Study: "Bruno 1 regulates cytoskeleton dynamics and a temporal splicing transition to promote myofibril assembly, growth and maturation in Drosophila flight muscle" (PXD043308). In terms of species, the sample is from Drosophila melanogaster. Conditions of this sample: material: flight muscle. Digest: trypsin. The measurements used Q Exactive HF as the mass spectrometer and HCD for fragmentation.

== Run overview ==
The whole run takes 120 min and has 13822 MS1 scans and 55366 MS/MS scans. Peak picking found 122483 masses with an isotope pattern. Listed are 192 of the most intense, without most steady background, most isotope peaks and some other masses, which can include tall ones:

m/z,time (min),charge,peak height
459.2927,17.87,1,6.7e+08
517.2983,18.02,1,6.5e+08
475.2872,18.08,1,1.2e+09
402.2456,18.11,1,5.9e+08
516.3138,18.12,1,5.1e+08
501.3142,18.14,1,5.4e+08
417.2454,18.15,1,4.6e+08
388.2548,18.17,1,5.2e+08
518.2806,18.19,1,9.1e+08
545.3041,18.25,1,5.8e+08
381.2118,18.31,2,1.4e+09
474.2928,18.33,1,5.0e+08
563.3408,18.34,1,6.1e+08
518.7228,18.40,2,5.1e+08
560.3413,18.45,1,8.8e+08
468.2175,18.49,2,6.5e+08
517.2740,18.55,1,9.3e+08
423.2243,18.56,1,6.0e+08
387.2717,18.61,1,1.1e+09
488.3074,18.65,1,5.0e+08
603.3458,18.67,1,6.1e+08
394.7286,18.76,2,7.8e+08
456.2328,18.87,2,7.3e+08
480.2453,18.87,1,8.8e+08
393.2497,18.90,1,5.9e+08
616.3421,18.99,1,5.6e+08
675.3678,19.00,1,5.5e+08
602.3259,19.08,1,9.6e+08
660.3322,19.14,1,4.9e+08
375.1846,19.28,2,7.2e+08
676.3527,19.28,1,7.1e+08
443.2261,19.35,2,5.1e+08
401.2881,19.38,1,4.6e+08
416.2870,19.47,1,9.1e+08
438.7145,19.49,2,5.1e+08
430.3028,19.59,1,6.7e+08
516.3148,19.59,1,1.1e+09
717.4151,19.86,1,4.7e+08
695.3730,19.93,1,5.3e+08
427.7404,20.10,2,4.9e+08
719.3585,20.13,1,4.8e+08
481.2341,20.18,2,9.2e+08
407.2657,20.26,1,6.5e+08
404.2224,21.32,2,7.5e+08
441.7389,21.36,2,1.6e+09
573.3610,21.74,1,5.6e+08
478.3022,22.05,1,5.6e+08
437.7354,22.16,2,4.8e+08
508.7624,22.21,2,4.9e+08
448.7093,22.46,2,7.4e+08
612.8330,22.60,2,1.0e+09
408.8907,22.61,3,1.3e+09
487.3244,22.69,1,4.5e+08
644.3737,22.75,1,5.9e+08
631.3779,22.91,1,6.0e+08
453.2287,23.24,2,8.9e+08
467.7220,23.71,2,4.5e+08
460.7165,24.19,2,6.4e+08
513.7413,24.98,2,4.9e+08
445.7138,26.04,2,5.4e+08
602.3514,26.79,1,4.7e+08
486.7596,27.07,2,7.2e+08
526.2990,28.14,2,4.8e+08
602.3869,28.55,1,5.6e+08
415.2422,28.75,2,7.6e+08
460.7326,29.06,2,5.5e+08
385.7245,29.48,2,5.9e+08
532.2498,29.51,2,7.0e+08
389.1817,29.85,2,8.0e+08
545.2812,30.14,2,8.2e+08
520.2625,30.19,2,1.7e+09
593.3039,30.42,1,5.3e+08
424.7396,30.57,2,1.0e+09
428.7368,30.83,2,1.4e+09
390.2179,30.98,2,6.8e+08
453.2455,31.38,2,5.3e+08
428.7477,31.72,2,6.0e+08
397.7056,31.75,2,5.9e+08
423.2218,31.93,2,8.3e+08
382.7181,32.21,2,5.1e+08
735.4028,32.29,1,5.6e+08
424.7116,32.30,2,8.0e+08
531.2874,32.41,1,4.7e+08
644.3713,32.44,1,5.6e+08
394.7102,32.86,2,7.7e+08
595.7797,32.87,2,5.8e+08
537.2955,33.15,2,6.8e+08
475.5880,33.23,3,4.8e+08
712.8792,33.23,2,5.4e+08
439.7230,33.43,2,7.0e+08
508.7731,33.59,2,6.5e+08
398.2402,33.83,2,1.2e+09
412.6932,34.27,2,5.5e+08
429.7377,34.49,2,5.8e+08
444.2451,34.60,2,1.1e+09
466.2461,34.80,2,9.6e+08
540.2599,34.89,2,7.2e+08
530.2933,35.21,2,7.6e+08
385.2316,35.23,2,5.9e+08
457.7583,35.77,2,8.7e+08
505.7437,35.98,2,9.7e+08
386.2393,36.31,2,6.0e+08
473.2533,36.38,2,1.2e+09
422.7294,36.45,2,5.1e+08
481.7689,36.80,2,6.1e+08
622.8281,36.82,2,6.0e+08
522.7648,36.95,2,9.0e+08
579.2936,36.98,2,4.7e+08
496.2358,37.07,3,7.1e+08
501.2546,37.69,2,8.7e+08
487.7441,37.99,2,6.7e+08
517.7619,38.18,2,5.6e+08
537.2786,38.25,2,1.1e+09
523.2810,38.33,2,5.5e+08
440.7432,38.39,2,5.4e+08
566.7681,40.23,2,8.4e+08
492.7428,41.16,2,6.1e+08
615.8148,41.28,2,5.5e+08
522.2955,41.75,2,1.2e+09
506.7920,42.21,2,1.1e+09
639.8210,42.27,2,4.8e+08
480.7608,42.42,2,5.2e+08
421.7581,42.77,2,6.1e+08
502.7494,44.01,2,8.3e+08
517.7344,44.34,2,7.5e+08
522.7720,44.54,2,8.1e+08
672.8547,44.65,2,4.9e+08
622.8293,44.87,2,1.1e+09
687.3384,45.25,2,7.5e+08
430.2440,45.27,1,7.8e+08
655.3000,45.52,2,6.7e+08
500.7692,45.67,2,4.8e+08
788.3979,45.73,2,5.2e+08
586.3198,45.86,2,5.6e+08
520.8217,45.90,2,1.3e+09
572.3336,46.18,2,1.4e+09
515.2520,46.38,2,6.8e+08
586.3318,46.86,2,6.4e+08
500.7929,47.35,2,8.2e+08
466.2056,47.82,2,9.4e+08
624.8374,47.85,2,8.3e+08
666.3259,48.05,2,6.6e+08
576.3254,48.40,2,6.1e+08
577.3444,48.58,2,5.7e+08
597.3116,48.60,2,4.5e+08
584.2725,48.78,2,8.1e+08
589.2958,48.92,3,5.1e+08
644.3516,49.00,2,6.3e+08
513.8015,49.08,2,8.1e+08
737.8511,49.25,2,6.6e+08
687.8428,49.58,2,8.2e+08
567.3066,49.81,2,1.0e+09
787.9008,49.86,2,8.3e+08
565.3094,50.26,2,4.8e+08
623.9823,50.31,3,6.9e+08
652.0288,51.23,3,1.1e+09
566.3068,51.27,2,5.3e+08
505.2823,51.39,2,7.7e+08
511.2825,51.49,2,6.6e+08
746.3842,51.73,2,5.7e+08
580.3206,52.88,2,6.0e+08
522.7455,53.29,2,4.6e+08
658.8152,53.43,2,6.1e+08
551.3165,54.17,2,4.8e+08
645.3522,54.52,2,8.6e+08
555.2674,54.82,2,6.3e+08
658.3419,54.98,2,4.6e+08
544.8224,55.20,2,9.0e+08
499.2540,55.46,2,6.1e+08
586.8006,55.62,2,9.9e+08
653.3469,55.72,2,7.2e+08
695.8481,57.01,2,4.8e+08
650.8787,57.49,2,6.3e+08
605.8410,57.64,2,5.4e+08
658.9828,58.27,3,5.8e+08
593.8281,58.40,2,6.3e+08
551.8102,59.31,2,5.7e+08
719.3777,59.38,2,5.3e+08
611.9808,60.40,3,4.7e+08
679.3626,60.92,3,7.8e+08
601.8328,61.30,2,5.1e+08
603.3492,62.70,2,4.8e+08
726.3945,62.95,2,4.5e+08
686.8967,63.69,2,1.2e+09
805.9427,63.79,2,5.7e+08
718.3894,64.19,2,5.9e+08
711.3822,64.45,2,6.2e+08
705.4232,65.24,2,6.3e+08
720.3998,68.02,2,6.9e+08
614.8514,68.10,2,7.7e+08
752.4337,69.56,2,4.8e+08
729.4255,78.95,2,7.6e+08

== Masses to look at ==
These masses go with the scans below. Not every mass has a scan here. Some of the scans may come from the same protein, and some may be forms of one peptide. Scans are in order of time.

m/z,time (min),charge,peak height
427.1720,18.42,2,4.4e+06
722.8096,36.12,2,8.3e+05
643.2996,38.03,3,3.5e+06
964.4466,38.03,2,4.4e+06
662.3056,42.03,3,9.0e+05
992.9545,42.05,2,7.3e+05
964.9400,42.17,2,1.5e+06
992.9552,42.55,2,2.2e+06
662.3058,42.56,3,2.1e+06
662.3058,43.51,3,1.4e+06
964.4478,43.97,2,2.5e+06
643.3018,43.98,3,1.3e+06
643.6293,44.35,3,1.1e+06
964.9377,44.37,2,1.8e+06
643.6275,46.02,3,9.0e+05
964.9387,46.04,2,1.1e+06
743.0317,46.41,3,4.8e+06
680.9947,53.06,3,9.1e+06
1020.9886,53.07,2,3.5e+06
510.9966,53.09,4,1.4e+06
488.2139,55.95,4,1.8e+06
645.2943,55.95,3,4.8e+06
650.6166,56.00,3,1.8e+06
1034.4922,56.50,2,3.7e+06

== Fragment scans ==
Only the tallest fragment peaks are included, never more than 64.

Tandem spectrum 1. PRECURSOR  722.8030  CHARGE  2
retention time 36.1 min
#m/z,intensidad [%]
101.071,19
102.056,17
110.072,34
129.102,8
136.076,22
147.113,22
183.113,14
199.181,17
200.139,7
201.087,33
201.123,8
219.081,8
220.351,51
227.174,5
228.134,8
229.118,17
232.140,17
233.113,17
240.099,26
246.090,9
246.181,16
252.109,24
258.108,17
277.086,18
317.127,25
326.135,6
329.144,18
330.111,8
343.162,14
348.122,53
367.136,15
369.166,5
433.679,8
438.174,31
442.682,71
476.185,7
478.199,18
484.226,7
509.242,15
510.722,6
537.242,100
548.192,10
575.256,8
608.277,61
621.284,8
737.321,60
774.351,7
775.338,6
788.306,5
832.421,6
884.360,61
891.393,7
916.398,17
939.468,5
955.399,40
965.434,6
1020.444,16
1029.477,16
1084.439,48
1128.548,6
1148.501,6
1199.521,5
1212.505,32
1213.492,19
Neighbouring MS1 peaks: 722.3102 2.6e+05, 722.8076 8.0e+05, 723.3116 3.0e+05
Sequence: HNDAVAEM[+15.9949]AEQVD (prob. 99%)
Fragment annotation: 101.071: Imm-Q; 102.056: Imm-E; 110.072: Imm-H; 200.139: int. QV-CO; 201.087: int. AE; 219.081: int. M[+15.9949]A; 228.134: int. QV; 233.113: y2; 240.099: int. EQ-H2O; 252.109: b2; 258.108: int. EQ; 277.086: int. EM[+15.9949]; 329.144: int. AEQ; 330.111: int. AEM[+15.9949]-H2O; 343.162: y3-H2O; 348.122: int. AEM[+15.9949]; 367.136: b3; 369.166: b7²⁺; 433.679: b8-H2O²⁺; 438.174: b4; 442.682: b8²⁺; 478.199: b9²⁺; 537.242: b5; 608.277: b6; 737.321: b7; 884.360: b8; 891.393: b9-CH4SO; 955.399: b9; 1020.444: b10-CH4SO; 1084.439: b10; 1148.501: b11-CH4SO; 1212.505: b11

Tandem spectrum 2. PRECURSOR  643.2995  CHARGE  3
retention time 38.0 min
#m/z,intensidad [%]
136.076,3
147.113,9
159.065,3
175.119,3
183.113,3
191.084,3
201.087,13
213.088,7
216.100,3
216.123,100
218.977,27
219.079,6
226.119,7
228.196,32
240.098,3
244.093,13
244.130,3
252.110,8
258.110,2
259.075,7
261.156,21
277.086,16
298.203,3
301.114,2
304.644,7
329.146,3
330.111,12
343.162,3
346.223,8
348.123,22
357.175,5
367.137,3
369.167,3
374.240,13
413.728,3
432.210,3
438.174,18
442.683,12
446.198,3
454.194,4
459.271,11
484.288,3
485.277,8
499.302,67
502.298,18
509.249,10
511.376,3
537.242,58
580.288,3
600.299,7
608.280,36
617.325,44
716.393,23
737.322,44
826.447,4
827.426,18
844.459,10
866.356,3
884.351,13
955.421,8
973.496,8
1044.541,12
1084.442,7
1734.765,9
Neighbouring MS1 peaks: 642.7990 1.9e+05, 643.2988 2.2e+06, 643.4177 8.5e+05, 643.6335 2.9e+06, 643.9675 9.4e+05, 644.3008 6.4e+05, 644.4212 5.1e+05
Relative to scan 1, this peptide measures about 483.29 Da heavier. Shared peaks include that scan's b4, b5, b6, b7, b7²⁺, b8, b8²⁺ and b10. Shifted by that mass: that scan's y2 to 716.393 (y6 here).
Sequence: HNDAVAEM[+15.9949]AEQVDQLNK (prob. 99%)
Fragment annotation: 147.113: y1; 191.084: int. M[+15.9949]A-CO; 201.087: int. AE; 216.100: int. DQ-CO; 219.079: int. M[+15.9949]A; 240.098: int. EQ-H2O; 244.093: int. DQ; 244.130: y2-NH3; 252.110: b2; 258.110: int. EQ; 259.075: int. EM[+15.9949]-H2O; 261.156: y2; 277.086: int. EM[+15.9949]; 301.114: int. NDA; 304.644: b6²⁺; 329.146: int. AEQ; 330.111: int. AEM[+15.9949]-H2O; 343.162: int. QVD; 348.123: int. AEM[+15.9949]; 357.175: int. EQV; 367.137: b3; 369.167: b7²⁺; 374.240: y3; 413.728: y7-H2O²⁺; 438.174: b4; 442.683: b8²⁺; 484.288: y4-H2O; 485.277: y4-NH3; 502.298: y4; 509.249: a5; 537.242: b5; 580.288: a6; 600.299: y5-NH3; 608.280: b6; 617.325: y5; 716.393: y6; 737.322: b7; 826.447: y7-H2O; 827.426: y7-NH3; 844.459: y7; 866.356: b8-H2O; 884.351: b8; 973.496: y8; 1044.541: y9; 1084.442: b10

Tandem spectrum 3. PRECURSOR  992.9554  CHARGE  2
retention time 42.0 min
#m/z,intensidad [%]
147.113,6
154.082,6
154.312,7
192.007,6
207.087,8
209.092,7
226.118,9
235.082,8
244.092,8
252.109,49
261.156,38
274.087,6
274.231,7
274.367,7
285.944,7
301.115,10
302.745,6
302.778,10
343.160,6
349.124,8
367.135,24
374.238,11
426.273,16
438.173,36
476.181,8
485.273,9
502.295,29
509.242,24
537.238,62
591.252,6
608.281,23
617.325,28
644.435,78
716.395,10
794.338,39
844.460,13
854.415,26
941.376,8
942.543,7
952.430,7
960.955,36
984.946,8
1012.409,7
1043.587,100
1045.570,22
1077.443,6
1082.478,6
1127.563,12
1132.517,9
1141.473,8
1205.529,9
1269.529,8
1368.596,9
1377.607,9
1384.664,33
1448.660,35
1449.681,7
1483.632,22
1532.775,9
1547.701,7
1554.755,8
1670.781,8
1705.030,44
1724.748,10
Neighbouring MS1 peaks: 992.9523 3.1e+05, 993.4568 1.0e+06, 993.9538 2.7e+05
Compared with scan 2, this peptide measures about 57.02 Da heavier. The peaks in common include scan 2's b6, y1, y2, y3, y4, y5, y6 and y7. Moved by the same mass: scan 2's b7 to 794.338, b8 to 941.376, b10 to 1141.473.
Sequence: HNDAVAE[+57.0215]M[+15.9949]AEQVDQLNK (prob. 90%)
Fragment annotation: 147.113: y1; 235.082: b2-NH3; 244.092: int. DQ; 252.109: b2; 261.156: y2; 301.115: int. NDA; 343.160: int. QVD; 349.124: b3-H2O; 367.135: b3; 374.238: y3; 438.173: b4; 476.181: int. AE[+57.0215]M[+15.9949]A; 485.273: y4-NH3; 502.295: y4; 537.238: b5; 591.252: b6-NH3; 608.281: b6; 617.325: y5; 716.395: y6; 794.338: b7; 844.460: y7; 941.376: b8; 960.955: precursor-CH4SO²⁺; 1012.409: b9; 1127.563: y10-CH4SO; 1141.473: b10; 1269.529: b11; 1368.596: b12; 1377.607: y11; 1384.664: y12-CH4SO; 1448.660: y12; 1483.632: b13; 1724.748: b15

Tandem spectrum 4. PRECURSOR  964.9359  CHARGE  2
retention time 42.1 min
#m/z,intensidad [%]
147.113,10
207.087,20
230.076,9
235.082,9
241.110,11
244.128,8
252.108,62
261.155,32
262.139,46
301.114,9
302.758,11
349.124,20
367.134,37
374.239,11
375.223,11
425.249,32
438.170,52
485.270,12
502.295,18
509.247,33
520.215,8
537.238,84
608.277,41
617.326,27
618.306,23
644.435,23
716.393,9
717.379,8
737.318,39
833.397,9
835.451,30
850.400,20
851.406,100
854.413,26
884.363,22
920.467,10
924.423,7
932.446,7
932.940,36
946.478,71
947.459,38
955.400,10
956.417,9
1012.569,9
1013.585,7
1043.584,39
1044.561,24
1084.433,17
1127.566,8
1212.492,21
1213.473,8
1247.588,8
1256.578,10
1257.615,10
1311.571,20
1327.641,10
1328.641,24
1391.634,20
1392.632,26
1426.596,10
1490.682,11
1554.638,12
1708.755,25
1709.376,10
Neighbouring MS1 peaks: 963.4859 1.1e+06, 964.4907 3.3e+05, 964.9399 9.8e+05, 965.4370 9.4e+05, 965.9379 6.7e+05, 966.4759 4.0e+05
Sequence: HNDAVAEM[+15.9949]AEQVDQLN[+0.9840]K (prob. 50%); else HNDAVAEM[+15.9949]AEQVDQLNK picked at isotope +1 (prob. 40%); else HNDAVAEM[+15.9949]AEQVDQ[+0.9840]LNK (prob. 5%)
Fragment annotation (best match): 147.113: y1; 230.076: int. ND; 235.082: b2-NH3; 244.128: y2-H2O; 252.108: b2; 262.139: y2; 301.114: int. NDA; 349.124: b3-H2O; 367.134: b3; 375.223: y3; 438.170: b4; 485.270: y4-H2O; 509.247: a5; 520.215: b5-NH3; 537.238: b5; 608.277: b6; 618.306: y5; 717.379: y6; 737.318: b7; 884.363: b8; 932.940: precursor-CH4SO²⁺; 955.400: b9; 956.417: precursor-NH3²⁺; 1084.433: b10; 1212.492: b11; 1311.571: b12; 1392.632: y12; 1426.596: b13; 1554.638: b14

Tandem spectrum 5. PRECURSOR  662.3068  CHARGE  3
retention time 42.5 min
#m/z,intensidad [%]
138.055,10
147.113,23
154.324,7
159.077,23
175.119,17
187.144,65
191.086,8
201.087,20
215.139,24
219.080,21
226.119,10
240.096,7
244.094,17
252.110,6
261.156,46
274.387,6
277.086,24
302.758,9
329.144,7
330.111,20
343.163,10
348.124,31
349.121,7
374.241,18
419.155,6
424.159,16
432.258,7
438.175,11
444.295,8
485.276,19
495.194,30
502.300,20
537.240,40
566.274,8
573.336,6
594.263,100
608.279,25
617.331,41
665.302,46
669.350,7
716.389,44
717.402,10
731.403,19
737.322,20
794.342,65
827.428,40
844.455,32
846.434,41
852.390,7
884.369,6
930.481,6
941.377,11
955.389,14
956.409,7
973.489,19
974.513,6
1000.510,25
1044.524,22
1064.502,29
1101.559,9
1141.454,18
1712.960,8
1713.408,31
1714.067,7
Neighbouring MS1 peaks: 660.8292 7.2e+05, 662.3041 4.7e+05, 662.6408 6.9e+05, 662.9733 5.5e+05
Sequence: HND[+57.0215]AVAEM[+15.9949]AEQVDQLNK (prob. 30%); else H[+57.0215]NDAVAEM[+15.9949]AEQVDQLNK (prob. 30%); else [+57.0215]-HNDAVAEM[+15.9949]AEQVDQLNK (prob. 10%)
Fragment annotation (best match): 147.113: y1; 191.086: int. M[+15.9949]A-CO; 201.087: int. AE; 219.080: int. M[+15.9949]A; 244.094: int. D[+57.0215]A; 252.110: b2; 261.156: y2; 277.086: int. EM[+15.9949]; 329.144: int. AEQ; 330.111: int. AEM[+15.9949]-H2O; 343.163: int. D[+57.0215]AV; 348.124: int. AEM[+15.9949]; 374.241: y3; 424.159: b3; 485.276: y4-NH3; 495.194: b4; 502.300: y4; 594.263: b5; 617.331: y5; 665.302: b6; 716.389: y6; 794.342: b7; 827.428: y7-NH3; 844.455: y7; 941.377: b8; 973.489: y8; 1044.524: y9; 1141.454: b10

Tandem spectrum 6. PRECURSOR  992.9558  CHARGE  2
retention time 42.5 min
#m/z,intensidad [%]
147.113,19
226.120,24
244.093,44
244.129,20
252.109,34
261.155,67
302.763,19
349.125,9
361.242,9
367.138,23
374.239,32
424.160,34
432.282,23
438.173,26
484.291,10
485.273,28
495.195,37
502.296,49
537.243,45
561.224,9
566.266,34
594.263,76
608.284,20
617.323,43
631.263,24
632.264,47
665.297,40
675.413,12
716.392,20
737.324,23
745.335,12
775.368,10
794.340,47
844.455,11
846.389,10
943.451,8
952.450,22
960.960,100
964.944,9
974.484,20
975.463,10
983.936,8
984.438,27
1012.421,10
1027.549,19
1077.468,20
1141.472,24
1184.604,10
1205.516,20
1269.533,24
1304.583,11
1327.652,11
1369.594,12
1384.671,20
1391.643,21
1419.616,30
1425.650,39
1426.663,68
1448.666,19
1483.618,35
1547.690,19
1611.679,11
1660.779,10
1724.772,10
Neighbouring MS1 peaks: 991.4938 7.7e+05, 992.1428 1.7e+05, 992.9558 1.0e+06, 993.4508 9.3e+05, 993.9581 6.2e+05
Same precursor as scan 3 and at about the same time. Shared peaks include scan 3's y1, y2, y3, y4, y5, y6, y7 and y12.
Sequence: HNDAVAE[+57.0215]M[+15.9949]AEQVDQLNK (prob. 55%); else HNDAVAEM[+15.9949]AE[+57.0215]QVDQLNK (prob. 10%)
Fragment annotation (best match): 147.113: y1; 244.093: int. DQ; 244.129: y2-NH3; 252.109: b2; 261.155: y2; 349.125: b3-H2O; 367.138: b3; 374.239: y3; 438.173: b4; 484.291: y4-H2O; 485.273: y4-NH3; 502.296: y4; 537.243: b5; 608.284: b6; 617.323: y5; 716.392: y6; 794.340: b7; 844.455: y7; 960.960: precursor-CH4SO²⁺; 983.936: precursor-H2O²⁺; 984.438: precursor-NH3²⁺; 1012.421: b9; 1077.468: b10-CH4SO; 1141.472: b10; 1205.516: b11-CH4SO; 1269.533: b11; 1304.583: b12-CH4SO; 1384.671: y12-CH4SO; 1419.616: b13-CH4SO; 1448.666: y12; 1483.618: b13; 1611.679: b14; 1724.772: b15

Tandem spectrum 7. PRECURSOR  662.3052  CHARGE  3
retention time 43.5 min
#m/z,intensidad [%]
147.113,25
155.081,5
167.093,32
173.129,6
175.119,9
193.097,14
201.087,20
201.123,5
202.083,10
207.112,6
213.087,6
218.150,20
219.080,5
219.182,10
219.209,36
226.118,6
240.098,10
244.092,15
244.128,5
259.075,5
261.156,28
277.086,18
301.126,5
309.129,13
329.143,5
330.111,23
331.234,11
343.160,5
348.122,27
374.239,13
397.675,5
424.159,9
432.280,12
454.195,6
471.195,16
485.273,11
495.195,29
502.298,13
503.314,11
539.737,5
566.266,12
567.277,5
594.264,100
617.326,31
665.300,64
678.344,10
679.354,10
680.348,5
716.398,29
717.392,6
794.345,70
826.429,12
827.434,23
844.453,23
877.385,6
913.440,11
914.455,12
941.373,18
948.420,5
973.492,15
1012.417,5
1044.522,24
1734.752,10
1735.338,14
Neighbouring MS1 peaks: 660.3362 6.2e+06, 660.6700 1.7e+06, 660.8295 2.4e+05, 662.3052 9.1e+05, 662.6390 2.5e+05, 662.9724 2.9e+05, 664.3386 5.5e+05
The same neutral mass as scan 3, at another charge. A modification may sit on another residue here, which would move the fragments between the two sites. Recurring here: that scan's b9, y1, y2, y3, y4, y5, y6 and y7.
Sequence: H[+57.0215]NDAVAEM[+15.9949]AEQVDQLNK (prob. 55%); else [+57.0215]-HNDAVAEM[+15.9949]AEQVDQLNK (prob. 15%)
Fragment annotation (best match): 147.113: y1; 167.093: a1; 201.087: int. AE; 219.080: int. M[+15.9949]A; 244.092: int. DQ; 244.128: y2-NH3; 259.075: int. EM[+15.9949]-H2O; 261.156: y2; 277.086: int. EM[+15.9949]; 309.129: b2; 329.143: int. AEQ; 330.111: int. AEM[+15.9949]-H2O; 343.160: int. QVD; 348.122: int. AEM[+15.9949]; 374.239: y3; 397.675: b7²⁺; 424.159: b3; 471.195: b8²⁺; 485.273: y4-NH3; 495.195: b4; 502.298: y4; 566.266: a5; 594.264: b5; 617.326: y5; 665.300: b6; 716.398: y6; 794.345: b7; 827.434: y7-NH3; 844.453: y7; 877.385: b8-CH4SO; 941.373: b8; 948.420: b9-CH4SO; 973.492: y8; 1012.417: b9

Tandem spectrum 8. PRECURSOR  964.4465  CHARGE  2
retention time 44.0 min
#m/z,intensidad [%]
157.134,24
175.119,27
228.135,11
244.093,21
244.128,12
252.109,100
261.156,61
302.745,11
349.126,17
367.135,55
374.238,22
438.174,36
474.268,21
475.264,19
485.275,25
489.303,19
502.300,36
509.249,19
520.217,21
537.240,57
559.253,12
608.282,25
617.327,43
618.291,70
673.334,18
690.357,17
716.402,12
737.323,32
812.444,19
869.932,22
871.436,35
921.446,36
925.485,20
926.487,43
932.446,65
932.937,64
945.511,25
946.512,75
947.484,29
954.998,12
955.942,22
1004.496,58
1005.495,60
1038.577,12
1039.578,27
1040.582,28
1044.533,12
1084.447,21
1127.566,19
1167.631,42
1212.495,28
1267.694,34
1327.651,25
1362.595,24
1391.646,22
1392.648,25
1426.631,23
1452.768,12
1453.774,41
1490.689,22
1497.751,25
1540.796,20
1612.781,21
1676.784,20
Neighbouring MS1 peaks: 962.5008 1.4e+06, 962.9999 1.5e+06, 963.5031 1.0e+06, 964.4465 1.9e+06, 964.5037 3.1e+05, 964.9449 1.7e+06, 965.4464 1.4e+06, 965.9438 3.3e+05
Same neutral mass as scan 2, at another charge, but 6 min later. Recurring here: scan 2's b7, b10, y2, y3, y4, y5, y6 and y9.
Sequence: HNDAVAEM[+15.9949]AEQVDQLNK (prob. 99%)
Fragment annotation: 244.128: y2-NH3; 252.109: b2; 261.156: y2; 349.126: b3-H2O; 367.135: b3; 374.238: y3; 438.174: b4; 485.275: y4-NH3; 502.300: y4; 509.249: a5; 520.217: b5-NH3; 537.240: b5; 608.282: b6; 617.327: y5; 716.402: y6; 737.323: b7; 932.446: precursor-CH4SO²⁺; 955.942: precursor-NH3²⁺; 1044.533: y9; 1084.447: b10; 1127.566: y10-CH4SO; 1212.495: b11; 1327.651: y12-CH4SO; 1362.595: b13-CH4SO; 1391.646: y12; 1392.648: y12+i; 1497.751: y14-CH4SO; 1612.781: y15-CH4SO; 1676.784: y15

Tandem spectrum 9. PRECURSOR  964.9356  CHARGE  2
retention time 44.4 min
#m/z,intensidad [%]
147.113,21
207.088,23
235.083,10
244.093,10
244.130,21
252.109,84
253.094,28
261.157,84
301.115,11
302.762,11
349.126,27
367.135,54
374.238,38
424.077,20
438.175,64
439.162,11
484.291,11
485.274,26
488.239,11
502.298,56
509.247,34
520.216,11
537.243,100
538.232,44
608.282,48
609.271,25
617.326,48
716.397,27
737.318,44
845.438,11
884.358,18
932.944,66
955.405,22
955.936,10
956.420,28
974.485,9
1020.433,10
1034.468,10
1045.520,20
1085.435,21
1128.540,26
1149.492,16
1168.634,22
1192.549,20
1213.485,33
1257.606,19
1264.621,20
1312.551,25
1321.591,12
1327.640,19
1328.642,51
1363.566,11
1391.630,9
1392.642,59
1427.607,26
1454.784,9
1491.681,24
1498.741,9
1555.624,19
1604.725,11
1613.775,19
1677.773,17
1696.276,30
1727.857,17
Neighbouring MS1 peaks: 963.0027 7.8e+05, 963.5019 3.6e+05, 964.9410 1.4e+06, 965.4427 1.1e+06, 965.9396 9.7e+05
Against scan 8, the neutral mass is about 0.98 Da heavier. The peaks in common include scan 8's b5, b6, b7, y2, y3, y4, y5 and y6. Moved by the same mass: scan 8's b11 to 1213.485, y9 to 1045.520, y12 to 1392.642, y15 to 1677.773.
Sequence: HNDAVAEM[+15.9949]AEQ[+0.9840]VDQLNK (prob. 98%)
Fragment annotation: 147.113: y1; 235.083: b2-NH3; 244.093: int. DQ; 244.130: y2-NH3; 252.109: b2; 261.157: y2; 301.115: int. NDA; 349.126: b3-H2O; 367.135: b3; 374.238: y3; 438.175: b4; 484.291: y4-H2O; 485.274: y4-NH3; 502.298: y4; 509.247: a5; 520.216: b5-NH3; 537.243: b5; 608.282: b6; 617.326: y5; 716.397: y6; 737.318: b7; 845.438: y7; 884.358: b8; 932.944: precursor-CH4SO²⁺; 955.405: b9; 955.936: precursor-H2O²⁺; 956.420: precursor-NH3²⁺; 974.485: y8; 1045.520: y9; 1192.549: y10; 1213.485: b11; 1257.606: y11-CH4SO; 1312.551: b12; 1321.591: y11; 1328.642: y12-CH4SO; 1392.642: y12; 1491.681: y13; 1498.741: y14-CH4SO; 1555.624: b14; 1604.725: b15-CH4SO; 1613.775: y15-CH4SO; 1677.773: y15

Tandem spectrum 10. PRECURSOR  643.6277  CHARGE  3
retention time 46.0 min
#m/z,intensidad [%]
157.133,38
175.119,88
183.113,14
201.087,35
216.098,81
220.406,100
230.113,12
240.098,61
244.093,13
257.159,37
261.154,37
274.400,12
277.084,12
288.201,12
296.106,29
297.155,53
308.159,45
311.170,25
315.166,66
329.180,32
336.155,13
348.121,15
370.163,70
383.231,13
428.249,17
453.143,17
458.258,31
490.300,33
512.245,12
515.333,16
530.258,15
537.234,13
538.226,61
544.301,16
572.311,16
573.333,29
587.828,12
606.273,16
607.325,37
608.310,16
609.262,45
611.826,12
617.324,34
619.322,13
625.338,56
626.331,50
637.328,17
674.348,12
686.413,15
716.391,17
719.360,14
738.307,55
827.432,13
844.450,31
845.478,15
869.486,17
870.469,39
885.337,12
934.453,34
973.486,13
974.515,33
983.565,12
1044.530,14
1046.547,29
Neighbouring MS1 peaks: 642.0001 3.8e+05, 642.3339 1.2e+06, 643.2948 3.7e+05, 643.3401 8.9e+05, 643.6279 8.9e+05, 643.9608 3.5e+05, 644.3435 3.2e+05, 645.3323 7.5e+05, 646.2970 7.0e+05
The same neutral mass as scan 9, in a different charge state, but 2 min later. A modification may sit on another residue here, which would move the fragments between the two sites. Shared peaks include that scan's y2, y5 and y6.
Sequence: HN[+0.9840]DAVAEM[+15.9949]AEQVDQLNK (prob. 95%)
Fragment annotation: 261.154: y2; 538.226: b5; 609.262: b6; 617.324: y5; 716.391: y6; 738.307: b7; 827.432: y7-NH3; 844.450: y7; 885.337: b8; 973.486: y8; 1044.530: y9

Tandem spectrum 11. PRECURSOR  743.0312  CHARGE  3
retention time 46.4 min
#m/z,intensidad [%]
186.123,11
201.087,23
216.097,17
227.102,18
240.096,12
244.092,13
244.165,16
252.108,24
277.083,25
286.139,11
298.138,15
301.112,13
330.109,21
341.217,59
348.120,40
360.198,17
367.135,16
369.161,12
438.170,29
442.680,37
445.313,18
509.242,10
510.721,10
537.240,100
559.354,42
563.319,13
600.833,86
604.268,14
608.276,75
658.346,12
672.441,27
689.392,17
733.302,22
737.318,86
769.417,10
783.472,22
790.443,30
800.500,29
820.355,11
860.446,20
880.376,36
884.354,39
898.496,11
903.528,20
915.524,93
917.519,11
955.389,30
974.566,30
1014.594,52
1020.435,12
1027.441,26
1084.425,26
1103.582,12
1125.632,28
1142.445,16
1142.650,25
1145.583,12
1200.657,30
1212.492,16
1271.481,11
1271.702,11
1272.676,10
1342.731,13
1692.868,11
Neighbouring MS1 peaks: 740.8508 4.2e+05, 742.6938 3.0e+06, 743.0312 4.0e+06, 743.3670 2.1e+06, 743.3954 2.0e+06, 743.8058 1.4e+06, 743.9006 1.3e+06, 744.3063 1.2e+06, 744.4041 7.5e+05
Relative to scan 3, the neutral mass is about 242.18 Da heavier. Recurring here: scan 3's b2, b3, b4, b5 and b6.
Sequence: HNDAVAEM[+15.9949]AEQVDQLNK[+58.0055]LK (prob. 60%); else HNDAVAEM[+15.9949]AEQVDQLNKLK[+58.0055] (prob. 10%)
Fragment annotation (best match): 252.108: b2; 286.139: int. DAV; 301.112: int. NDA; 330.109: int. AEM[+15.9949]-H2O; 348.120: int. AEM[+15.9949]; 367.135: b3; 369.161: b7²⁺; 438.170: b4; 442.680: b8²⁺; 509.242: a5; 537.240: b5; 563.319: y9-H2O²⁺; 608.276: b6; 737.318: b7; 820.355: b8-CH4SO; 884.354: b8; 898.496: y7-H2O; 955.389: b9; 1020.435: b10-CH4SO; 1084.425: b10; 1212.492: b11; 1272.676: y10

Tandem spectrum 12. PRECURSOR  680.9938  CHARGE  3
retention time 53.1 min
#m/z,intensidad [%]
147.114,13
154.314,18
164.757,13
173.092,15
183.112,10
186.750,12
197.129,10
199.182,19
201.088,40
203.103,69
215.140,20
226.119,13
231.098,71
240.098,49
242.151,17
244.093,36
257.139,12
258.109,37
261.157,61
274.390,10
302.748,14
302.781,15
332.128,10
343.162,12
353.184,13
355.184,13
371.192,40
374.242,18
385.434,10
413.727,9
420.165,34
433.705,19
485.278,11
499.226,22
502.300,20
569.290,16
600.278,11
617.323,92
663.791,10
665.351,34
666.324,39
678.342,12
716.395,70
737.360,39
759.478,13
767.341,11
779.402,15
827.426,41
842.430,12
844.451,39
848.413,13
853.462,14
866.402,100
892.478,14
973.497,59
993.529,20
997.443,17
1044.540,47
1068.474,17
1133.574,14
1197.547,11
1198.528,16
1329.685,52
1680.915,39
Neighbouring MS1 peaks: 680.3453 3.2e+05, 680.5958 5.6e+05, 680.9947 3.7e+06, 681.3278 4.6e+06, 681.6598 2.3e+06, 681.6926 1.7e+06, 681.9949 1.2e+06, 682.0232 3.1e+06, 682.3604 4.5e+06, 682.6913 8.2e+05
Against scan 10, the neutral mass is about 112.10 Da heavier. The peaks in common include scan 10's y2, y5, y6, y7, y8 and y9. Moved by the same mass: that scan's b8 to 997.443 (b9 here).
Sequence: KHN[+0.9840]DAVAEMAEQVDQLNK (prob. 90%)
Fragment annotation: 147.114: y1; 173.092: int. AE-CO; 201.088: int. AE; 240.098: b4-NH3²⁺; 242.151: int. QL; 244.093: int. DQ; 258.109: int. EQ; 261.157: y2; 332.128: int. AEM; 343.162: int. QVD; 371.192: int. AVAE; 374.242: y3; 413.727: y7-H2O²⁺; 433.705: b8²⁺; 485.278: y4-NH3; 499.226: b9²⁺; 502.300: y4; 617.323: y5; 666.324: b6; 716.395: y6; 737.360: b7; 827.426: y7-NH3; 844.451: y7; 866.402: b8; 973.497: y8; 997.443: b9; 1044.540: y9; 1068.474: b10

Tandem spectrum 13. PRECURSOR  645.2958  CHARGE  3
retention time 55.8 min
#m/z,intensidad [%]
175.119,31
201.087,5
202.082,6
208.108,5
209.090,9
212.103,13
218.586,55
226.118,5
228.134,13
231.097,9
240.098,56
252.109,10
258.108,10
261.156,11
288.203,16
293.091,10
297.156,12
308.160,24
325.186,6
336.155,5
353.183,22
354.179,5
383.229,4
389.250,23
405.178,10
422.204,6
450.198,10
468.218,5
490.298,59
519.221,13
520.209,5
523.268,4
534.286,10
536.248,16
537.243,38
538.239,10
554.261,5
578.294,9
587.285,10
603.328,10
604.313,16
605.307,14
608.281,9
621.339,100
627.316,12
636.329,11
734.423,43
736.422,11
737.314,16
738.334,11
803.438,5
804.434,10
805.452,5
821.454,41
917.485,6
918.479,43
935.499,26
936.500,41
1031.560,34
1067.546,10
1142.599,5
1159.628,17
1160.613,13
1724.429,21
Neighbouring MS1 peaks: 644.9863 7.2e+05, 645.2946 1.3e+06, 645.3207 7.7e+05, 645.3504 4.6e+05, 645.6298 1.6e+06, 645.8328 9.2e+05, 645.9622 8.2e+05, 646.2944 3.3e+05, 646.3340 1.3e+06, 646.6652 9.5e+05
Sequence: HNDAVAEMAEQVDQLNK with a sodium ion in place of a proton (+21.982 Da) (unlocalised) (prob. 30%)
Fragment annotation: 252.109: b2; 261.156: y2; 520.209: b5-NH3; 537.243: b5; 608.281: b6; 737.314: b7

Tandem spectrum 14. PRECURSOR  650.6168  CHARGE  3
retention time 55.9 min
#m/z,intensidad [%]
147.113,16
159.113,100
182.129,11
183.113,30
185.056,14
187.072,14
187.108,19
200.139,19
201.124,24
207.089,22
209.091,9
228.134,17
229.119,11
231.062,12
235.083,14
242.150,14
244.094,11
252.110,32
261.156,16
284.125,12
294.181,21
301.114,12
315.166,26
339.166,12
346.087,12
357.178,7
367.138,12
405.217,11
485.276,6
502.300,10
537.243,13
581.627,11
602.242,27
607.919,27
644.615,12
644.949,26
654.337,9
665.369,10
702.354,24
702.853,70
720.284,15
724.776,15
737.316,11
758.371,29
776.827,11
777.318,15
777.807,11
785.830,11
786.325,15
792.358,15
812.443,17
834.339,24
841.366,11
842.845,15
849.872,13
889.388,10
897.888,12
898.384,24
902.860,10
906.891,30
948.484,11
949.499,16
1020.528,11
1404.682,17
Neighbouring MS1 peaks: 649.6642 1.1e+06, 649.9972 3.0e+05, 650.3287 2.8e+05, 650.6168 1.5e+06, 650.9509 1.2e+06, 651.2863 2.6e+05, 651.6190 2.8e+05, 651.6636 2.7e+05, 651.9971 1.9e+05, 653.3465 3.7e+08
Relative to scan 8, this peptide measures about 21.95 Da heavier. Shared peaks include that scan's b2, b3, b5, b7, y2 and y4.
Sequence: HNDAVAEMAEQVDQLNK plus a calcium ion in place of two protons (+37.947 Da), site not determined (prob. 90%)
Fragment annotation: 147.113: y1; 235.083: b2-NH3; 242.150: int. AVA; 252.110: b2; 261.156: y2; 301.114: int. NDA; 357.178: int. DQL; 367.138: b3; 485.276: y4-NH3; 502.300: y4; 537.243: b5; 644.615: precursor-H2O³⁺; 644.949: precursor-H2O³⁺+i; 724.776: b13²⁺; 737.316: b7; 792.358: y14²⁺; 841.366: y15-NH3²⁺; 849.872: y15²⁺; 897.888: y16-H2O²⁺; 898.384: y16-NH3²⁺; 906.891: y16²⁺

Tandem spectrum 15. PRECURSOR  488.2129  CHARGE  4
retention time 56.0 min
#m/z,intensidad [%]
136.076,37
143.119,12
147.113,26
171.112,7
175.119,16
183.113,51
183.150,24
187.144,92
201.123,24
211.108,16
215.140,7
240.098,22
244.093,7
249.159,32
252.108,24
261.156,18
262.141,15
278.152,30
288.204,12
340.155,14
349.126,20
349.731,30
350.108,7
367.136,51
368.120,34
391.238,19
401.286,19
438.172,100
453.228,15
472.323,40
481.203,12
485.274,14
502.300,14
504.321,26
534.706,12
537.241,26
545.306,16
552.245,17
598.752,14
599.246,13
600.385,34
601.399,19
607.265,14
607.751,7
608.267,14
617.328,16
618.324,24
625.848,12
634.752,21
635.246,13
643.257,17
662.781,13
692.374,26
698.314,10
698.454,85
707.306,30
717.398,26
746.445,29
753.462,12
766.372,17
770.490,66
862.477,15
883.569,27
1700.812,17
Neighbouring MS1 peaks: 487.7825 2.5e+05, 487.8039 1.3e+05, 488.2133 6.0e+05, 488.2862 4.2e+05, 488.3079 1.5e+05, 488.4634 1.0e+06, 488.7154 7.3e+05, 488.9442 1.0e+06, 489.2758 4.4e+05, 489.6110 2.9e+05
The same neutral mass as scan 14, at another charge and at about the same time. The peaks in common include that scan's b2, b3, b5, y1, y2 and y4.
Sequence: HNDAVAEMAEQVDQLNK with a calcium ion in place of two protons (+37.947 Da); the site is not settled (prob. 90%)
Fragment annotation: 147.113: y1; 252.108: b2; 261.156: y2; 349.126: b3-H2O; 350.108: b3-NH3; 367.136: b3; 438.172: b4; 485.274: y4-NH3; 502.300: y4; 537.241: b5; 598.752: y10-NH3²⁺; 607.265: y10²⁺; 617.328: y5; 662.781: y11-H2O²⁺; 707.306: y12²⁺

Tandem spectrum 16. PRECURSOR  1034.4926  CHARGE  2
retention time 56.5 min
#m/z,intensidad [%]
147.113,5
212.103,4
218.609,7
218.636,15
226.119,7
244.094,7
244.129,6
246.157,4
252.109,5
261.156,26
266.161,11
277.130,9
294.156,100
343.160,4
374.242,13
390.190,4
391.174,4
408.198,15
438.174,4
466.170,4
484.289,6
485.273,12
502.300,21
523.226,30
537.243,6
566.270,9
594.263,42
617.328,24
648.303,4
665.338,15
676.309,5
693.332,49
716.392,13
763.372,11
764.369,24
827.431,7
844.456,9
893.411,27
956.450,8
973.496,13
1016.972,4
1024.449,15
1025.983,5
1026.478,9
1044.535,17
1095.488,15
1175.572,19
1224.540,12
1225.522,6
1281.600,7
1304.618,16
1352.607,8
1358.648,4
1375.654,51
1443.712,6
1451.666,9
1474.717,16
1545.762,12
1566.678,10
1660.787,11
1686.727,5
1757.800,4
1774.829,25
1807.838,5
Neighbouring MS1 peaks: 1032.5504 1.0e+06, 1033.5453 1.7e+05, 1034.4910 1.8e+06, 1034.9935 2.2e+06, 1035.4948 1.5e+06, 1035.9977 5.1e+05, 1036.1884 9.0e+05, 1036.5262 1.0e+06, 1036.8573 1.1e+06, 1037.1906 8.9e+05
Compared with scan 12, the neutral mass is about 27.01 Da heavier. Recurring here: scan 12's y2, y3, y4, y5, y6, y7, y8 and y9. Shifted by that mass: scan 12's b6 to 693.332, b7 to 764.369, b8 to 893.411, b9 to 1024.449, b10 to 1095.488.
Sequence: [+27.9949]-KHNDAVAEMAEQVDQLNK (prob. 80%); else K[+27.9949]HNDAVAEMAEQVDQLNK (prob. 10%)
Fragment annotation (best match): 147.113: y1; 244.094: int. DQ; 244.129: y2-NH3; 252.109: int. HN; 261.156: y2; 266.161: a2; 277.130: b2-NH3; 294.156: b2; 343.160: int. QVD; 374.242: y3; 390.190: b3-H2O; 391.174: b3-NH3; 408.198: b3; 438.174: int. HNDA; 484.289: y4-H2O; 485.273: y4-NH3; 502.300: y4; 523.226: b4; 566.270: a5; 594.263: b5; 617.328: y5; 665.338: a6; 676.309: b6-NH3; 693.332: b6; 716.392: y6; 764.369: b7; 827.431: y7-NH3; 844.456: y7; 893.411: b8; 956.450: y17²⁺; 973.496: y8; 1024.449: b9; 1025.983: precursor-NH3²⁺; 1026.478: precursor-NH3²⁺+i; 1044.535: y9; 1095.488: b10; 1175.572: y10; 1224.540: b11; 1304.618: y11; 1352.607: b12; 1375.654: y12; 1451.666: b13; 1474.717: y13; 1545.762: y14; 1566.678: b14; 1660.787: y15; 1757.800: y16-NH3; 1774.829: y16; 1807.838: b16

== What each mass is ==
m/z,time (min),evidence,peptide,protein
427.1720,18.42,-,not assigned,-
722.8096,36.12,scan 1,HNDAVAEM[+15.9949]AEQVD,Mhc
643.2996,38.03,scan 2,HNDAVAEM[+15.9949]AEQVDQLNK,Mhc
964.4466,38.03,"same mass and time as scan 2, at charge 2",HNDAVAEM[+15.9949]AEQVDQLNK,Mhc
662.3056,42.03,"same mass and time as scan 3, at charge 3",HNDAVAE[+57.0215]M[+15.9949]AEQVDQLNK,Mhc
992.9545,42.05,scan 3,HNDAVAE[+57.0215]M[+15.9949]AEQVDQLNK,Mhc
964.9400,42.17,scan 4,HNDAVAEM[+15.9949]AEQVDQLN[+0.9840]K (modification uncertain),Mhc
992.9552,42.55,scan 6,HNDAVAE[+57.0215]M[+15.9949]AEQVDQLNK (uncertain),"Mhc, if the peptide is right"
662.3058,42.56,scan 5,HND[+57.0215]AVAEM[+15.9949]AEQVDQLNK (only a guess),"Mhc, if the peptide is right"
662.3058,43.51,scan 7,H[+57.0215]NDAVAEM[+15.9949]AEQVDQLNK (uncertain),"Mhc, if the peptide is right"
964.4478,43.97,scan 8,HNDAVAEM[+15.9949]AEQVDQLNK,Mhc
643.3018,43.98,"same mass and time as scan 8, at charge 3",HNDAVAEM[+15.9949]AEQVDQLNK,Mhc
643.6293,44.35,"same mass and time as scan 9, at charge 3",HNDAVAEM[+15.9949]AEQ[+0.9840]VDQLNK,Mhc
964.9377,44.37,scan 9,HNDAVAEM[+15.9949]AEQ[+0.9840]VDQLNK,Mhc
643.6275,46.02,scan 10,HN[+0.9840]DAVAEM[+15.9949]AEQVDQLNK,Mhc
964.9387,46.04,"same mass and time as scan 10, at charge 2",HN[+0.9840]DAVAEM[+15.9949]AEQVDQLNK,Mhc
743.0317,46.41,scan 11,HNDAVAEM[+15.9949]AEQVDQLNK[+58.0055]LK (uncertain),"Mhc, if the peptide is right"
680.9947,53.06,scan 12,KHN[+0.9840]DAVAEMAEQVDQLNK,Mhc
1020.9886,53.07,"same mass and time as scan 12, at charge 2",KHN[+0.9840]DAVAEMAEQVDQLNK,Mhc
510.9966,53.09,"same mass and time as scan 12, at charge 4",KHN[+0.9840]DAVAEMAEQVDQLNK,Mhc
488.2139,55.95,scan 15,HNDAVAEMAEQVDQLNK with a calcium ion in place of two protons (+37.947 Da) (unlocalised),Mhc
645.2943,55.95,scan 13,"HNDAVAEMAEQVDQLNK, carrying a sodium ion in place of a proton (+21.982 Da) at an undetermined site (only a guess)","Mhc, if the peptide is right"
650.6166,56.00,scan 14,"HNDAVAEMAEQVDQLNK, carrying a calcium ion in place of two protons (+37.947 Da) at an undetermined site",Mhc
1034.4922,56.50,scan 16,[+27.9949]-KHNDAVAEMAEQVDQLNK (site uncertain),Mhc

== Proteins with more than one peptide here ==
- Scans 1, 2, 3, 4, 8, 9, 10, 12, 14, 15 and 16: 3 peptides of Myosin heavy chain, muscle (Mhc, P05661). These scans cover residues 1194-1211 of its 1962 residues. Scans 5, 6, 7, 11 and 13 may belong here too.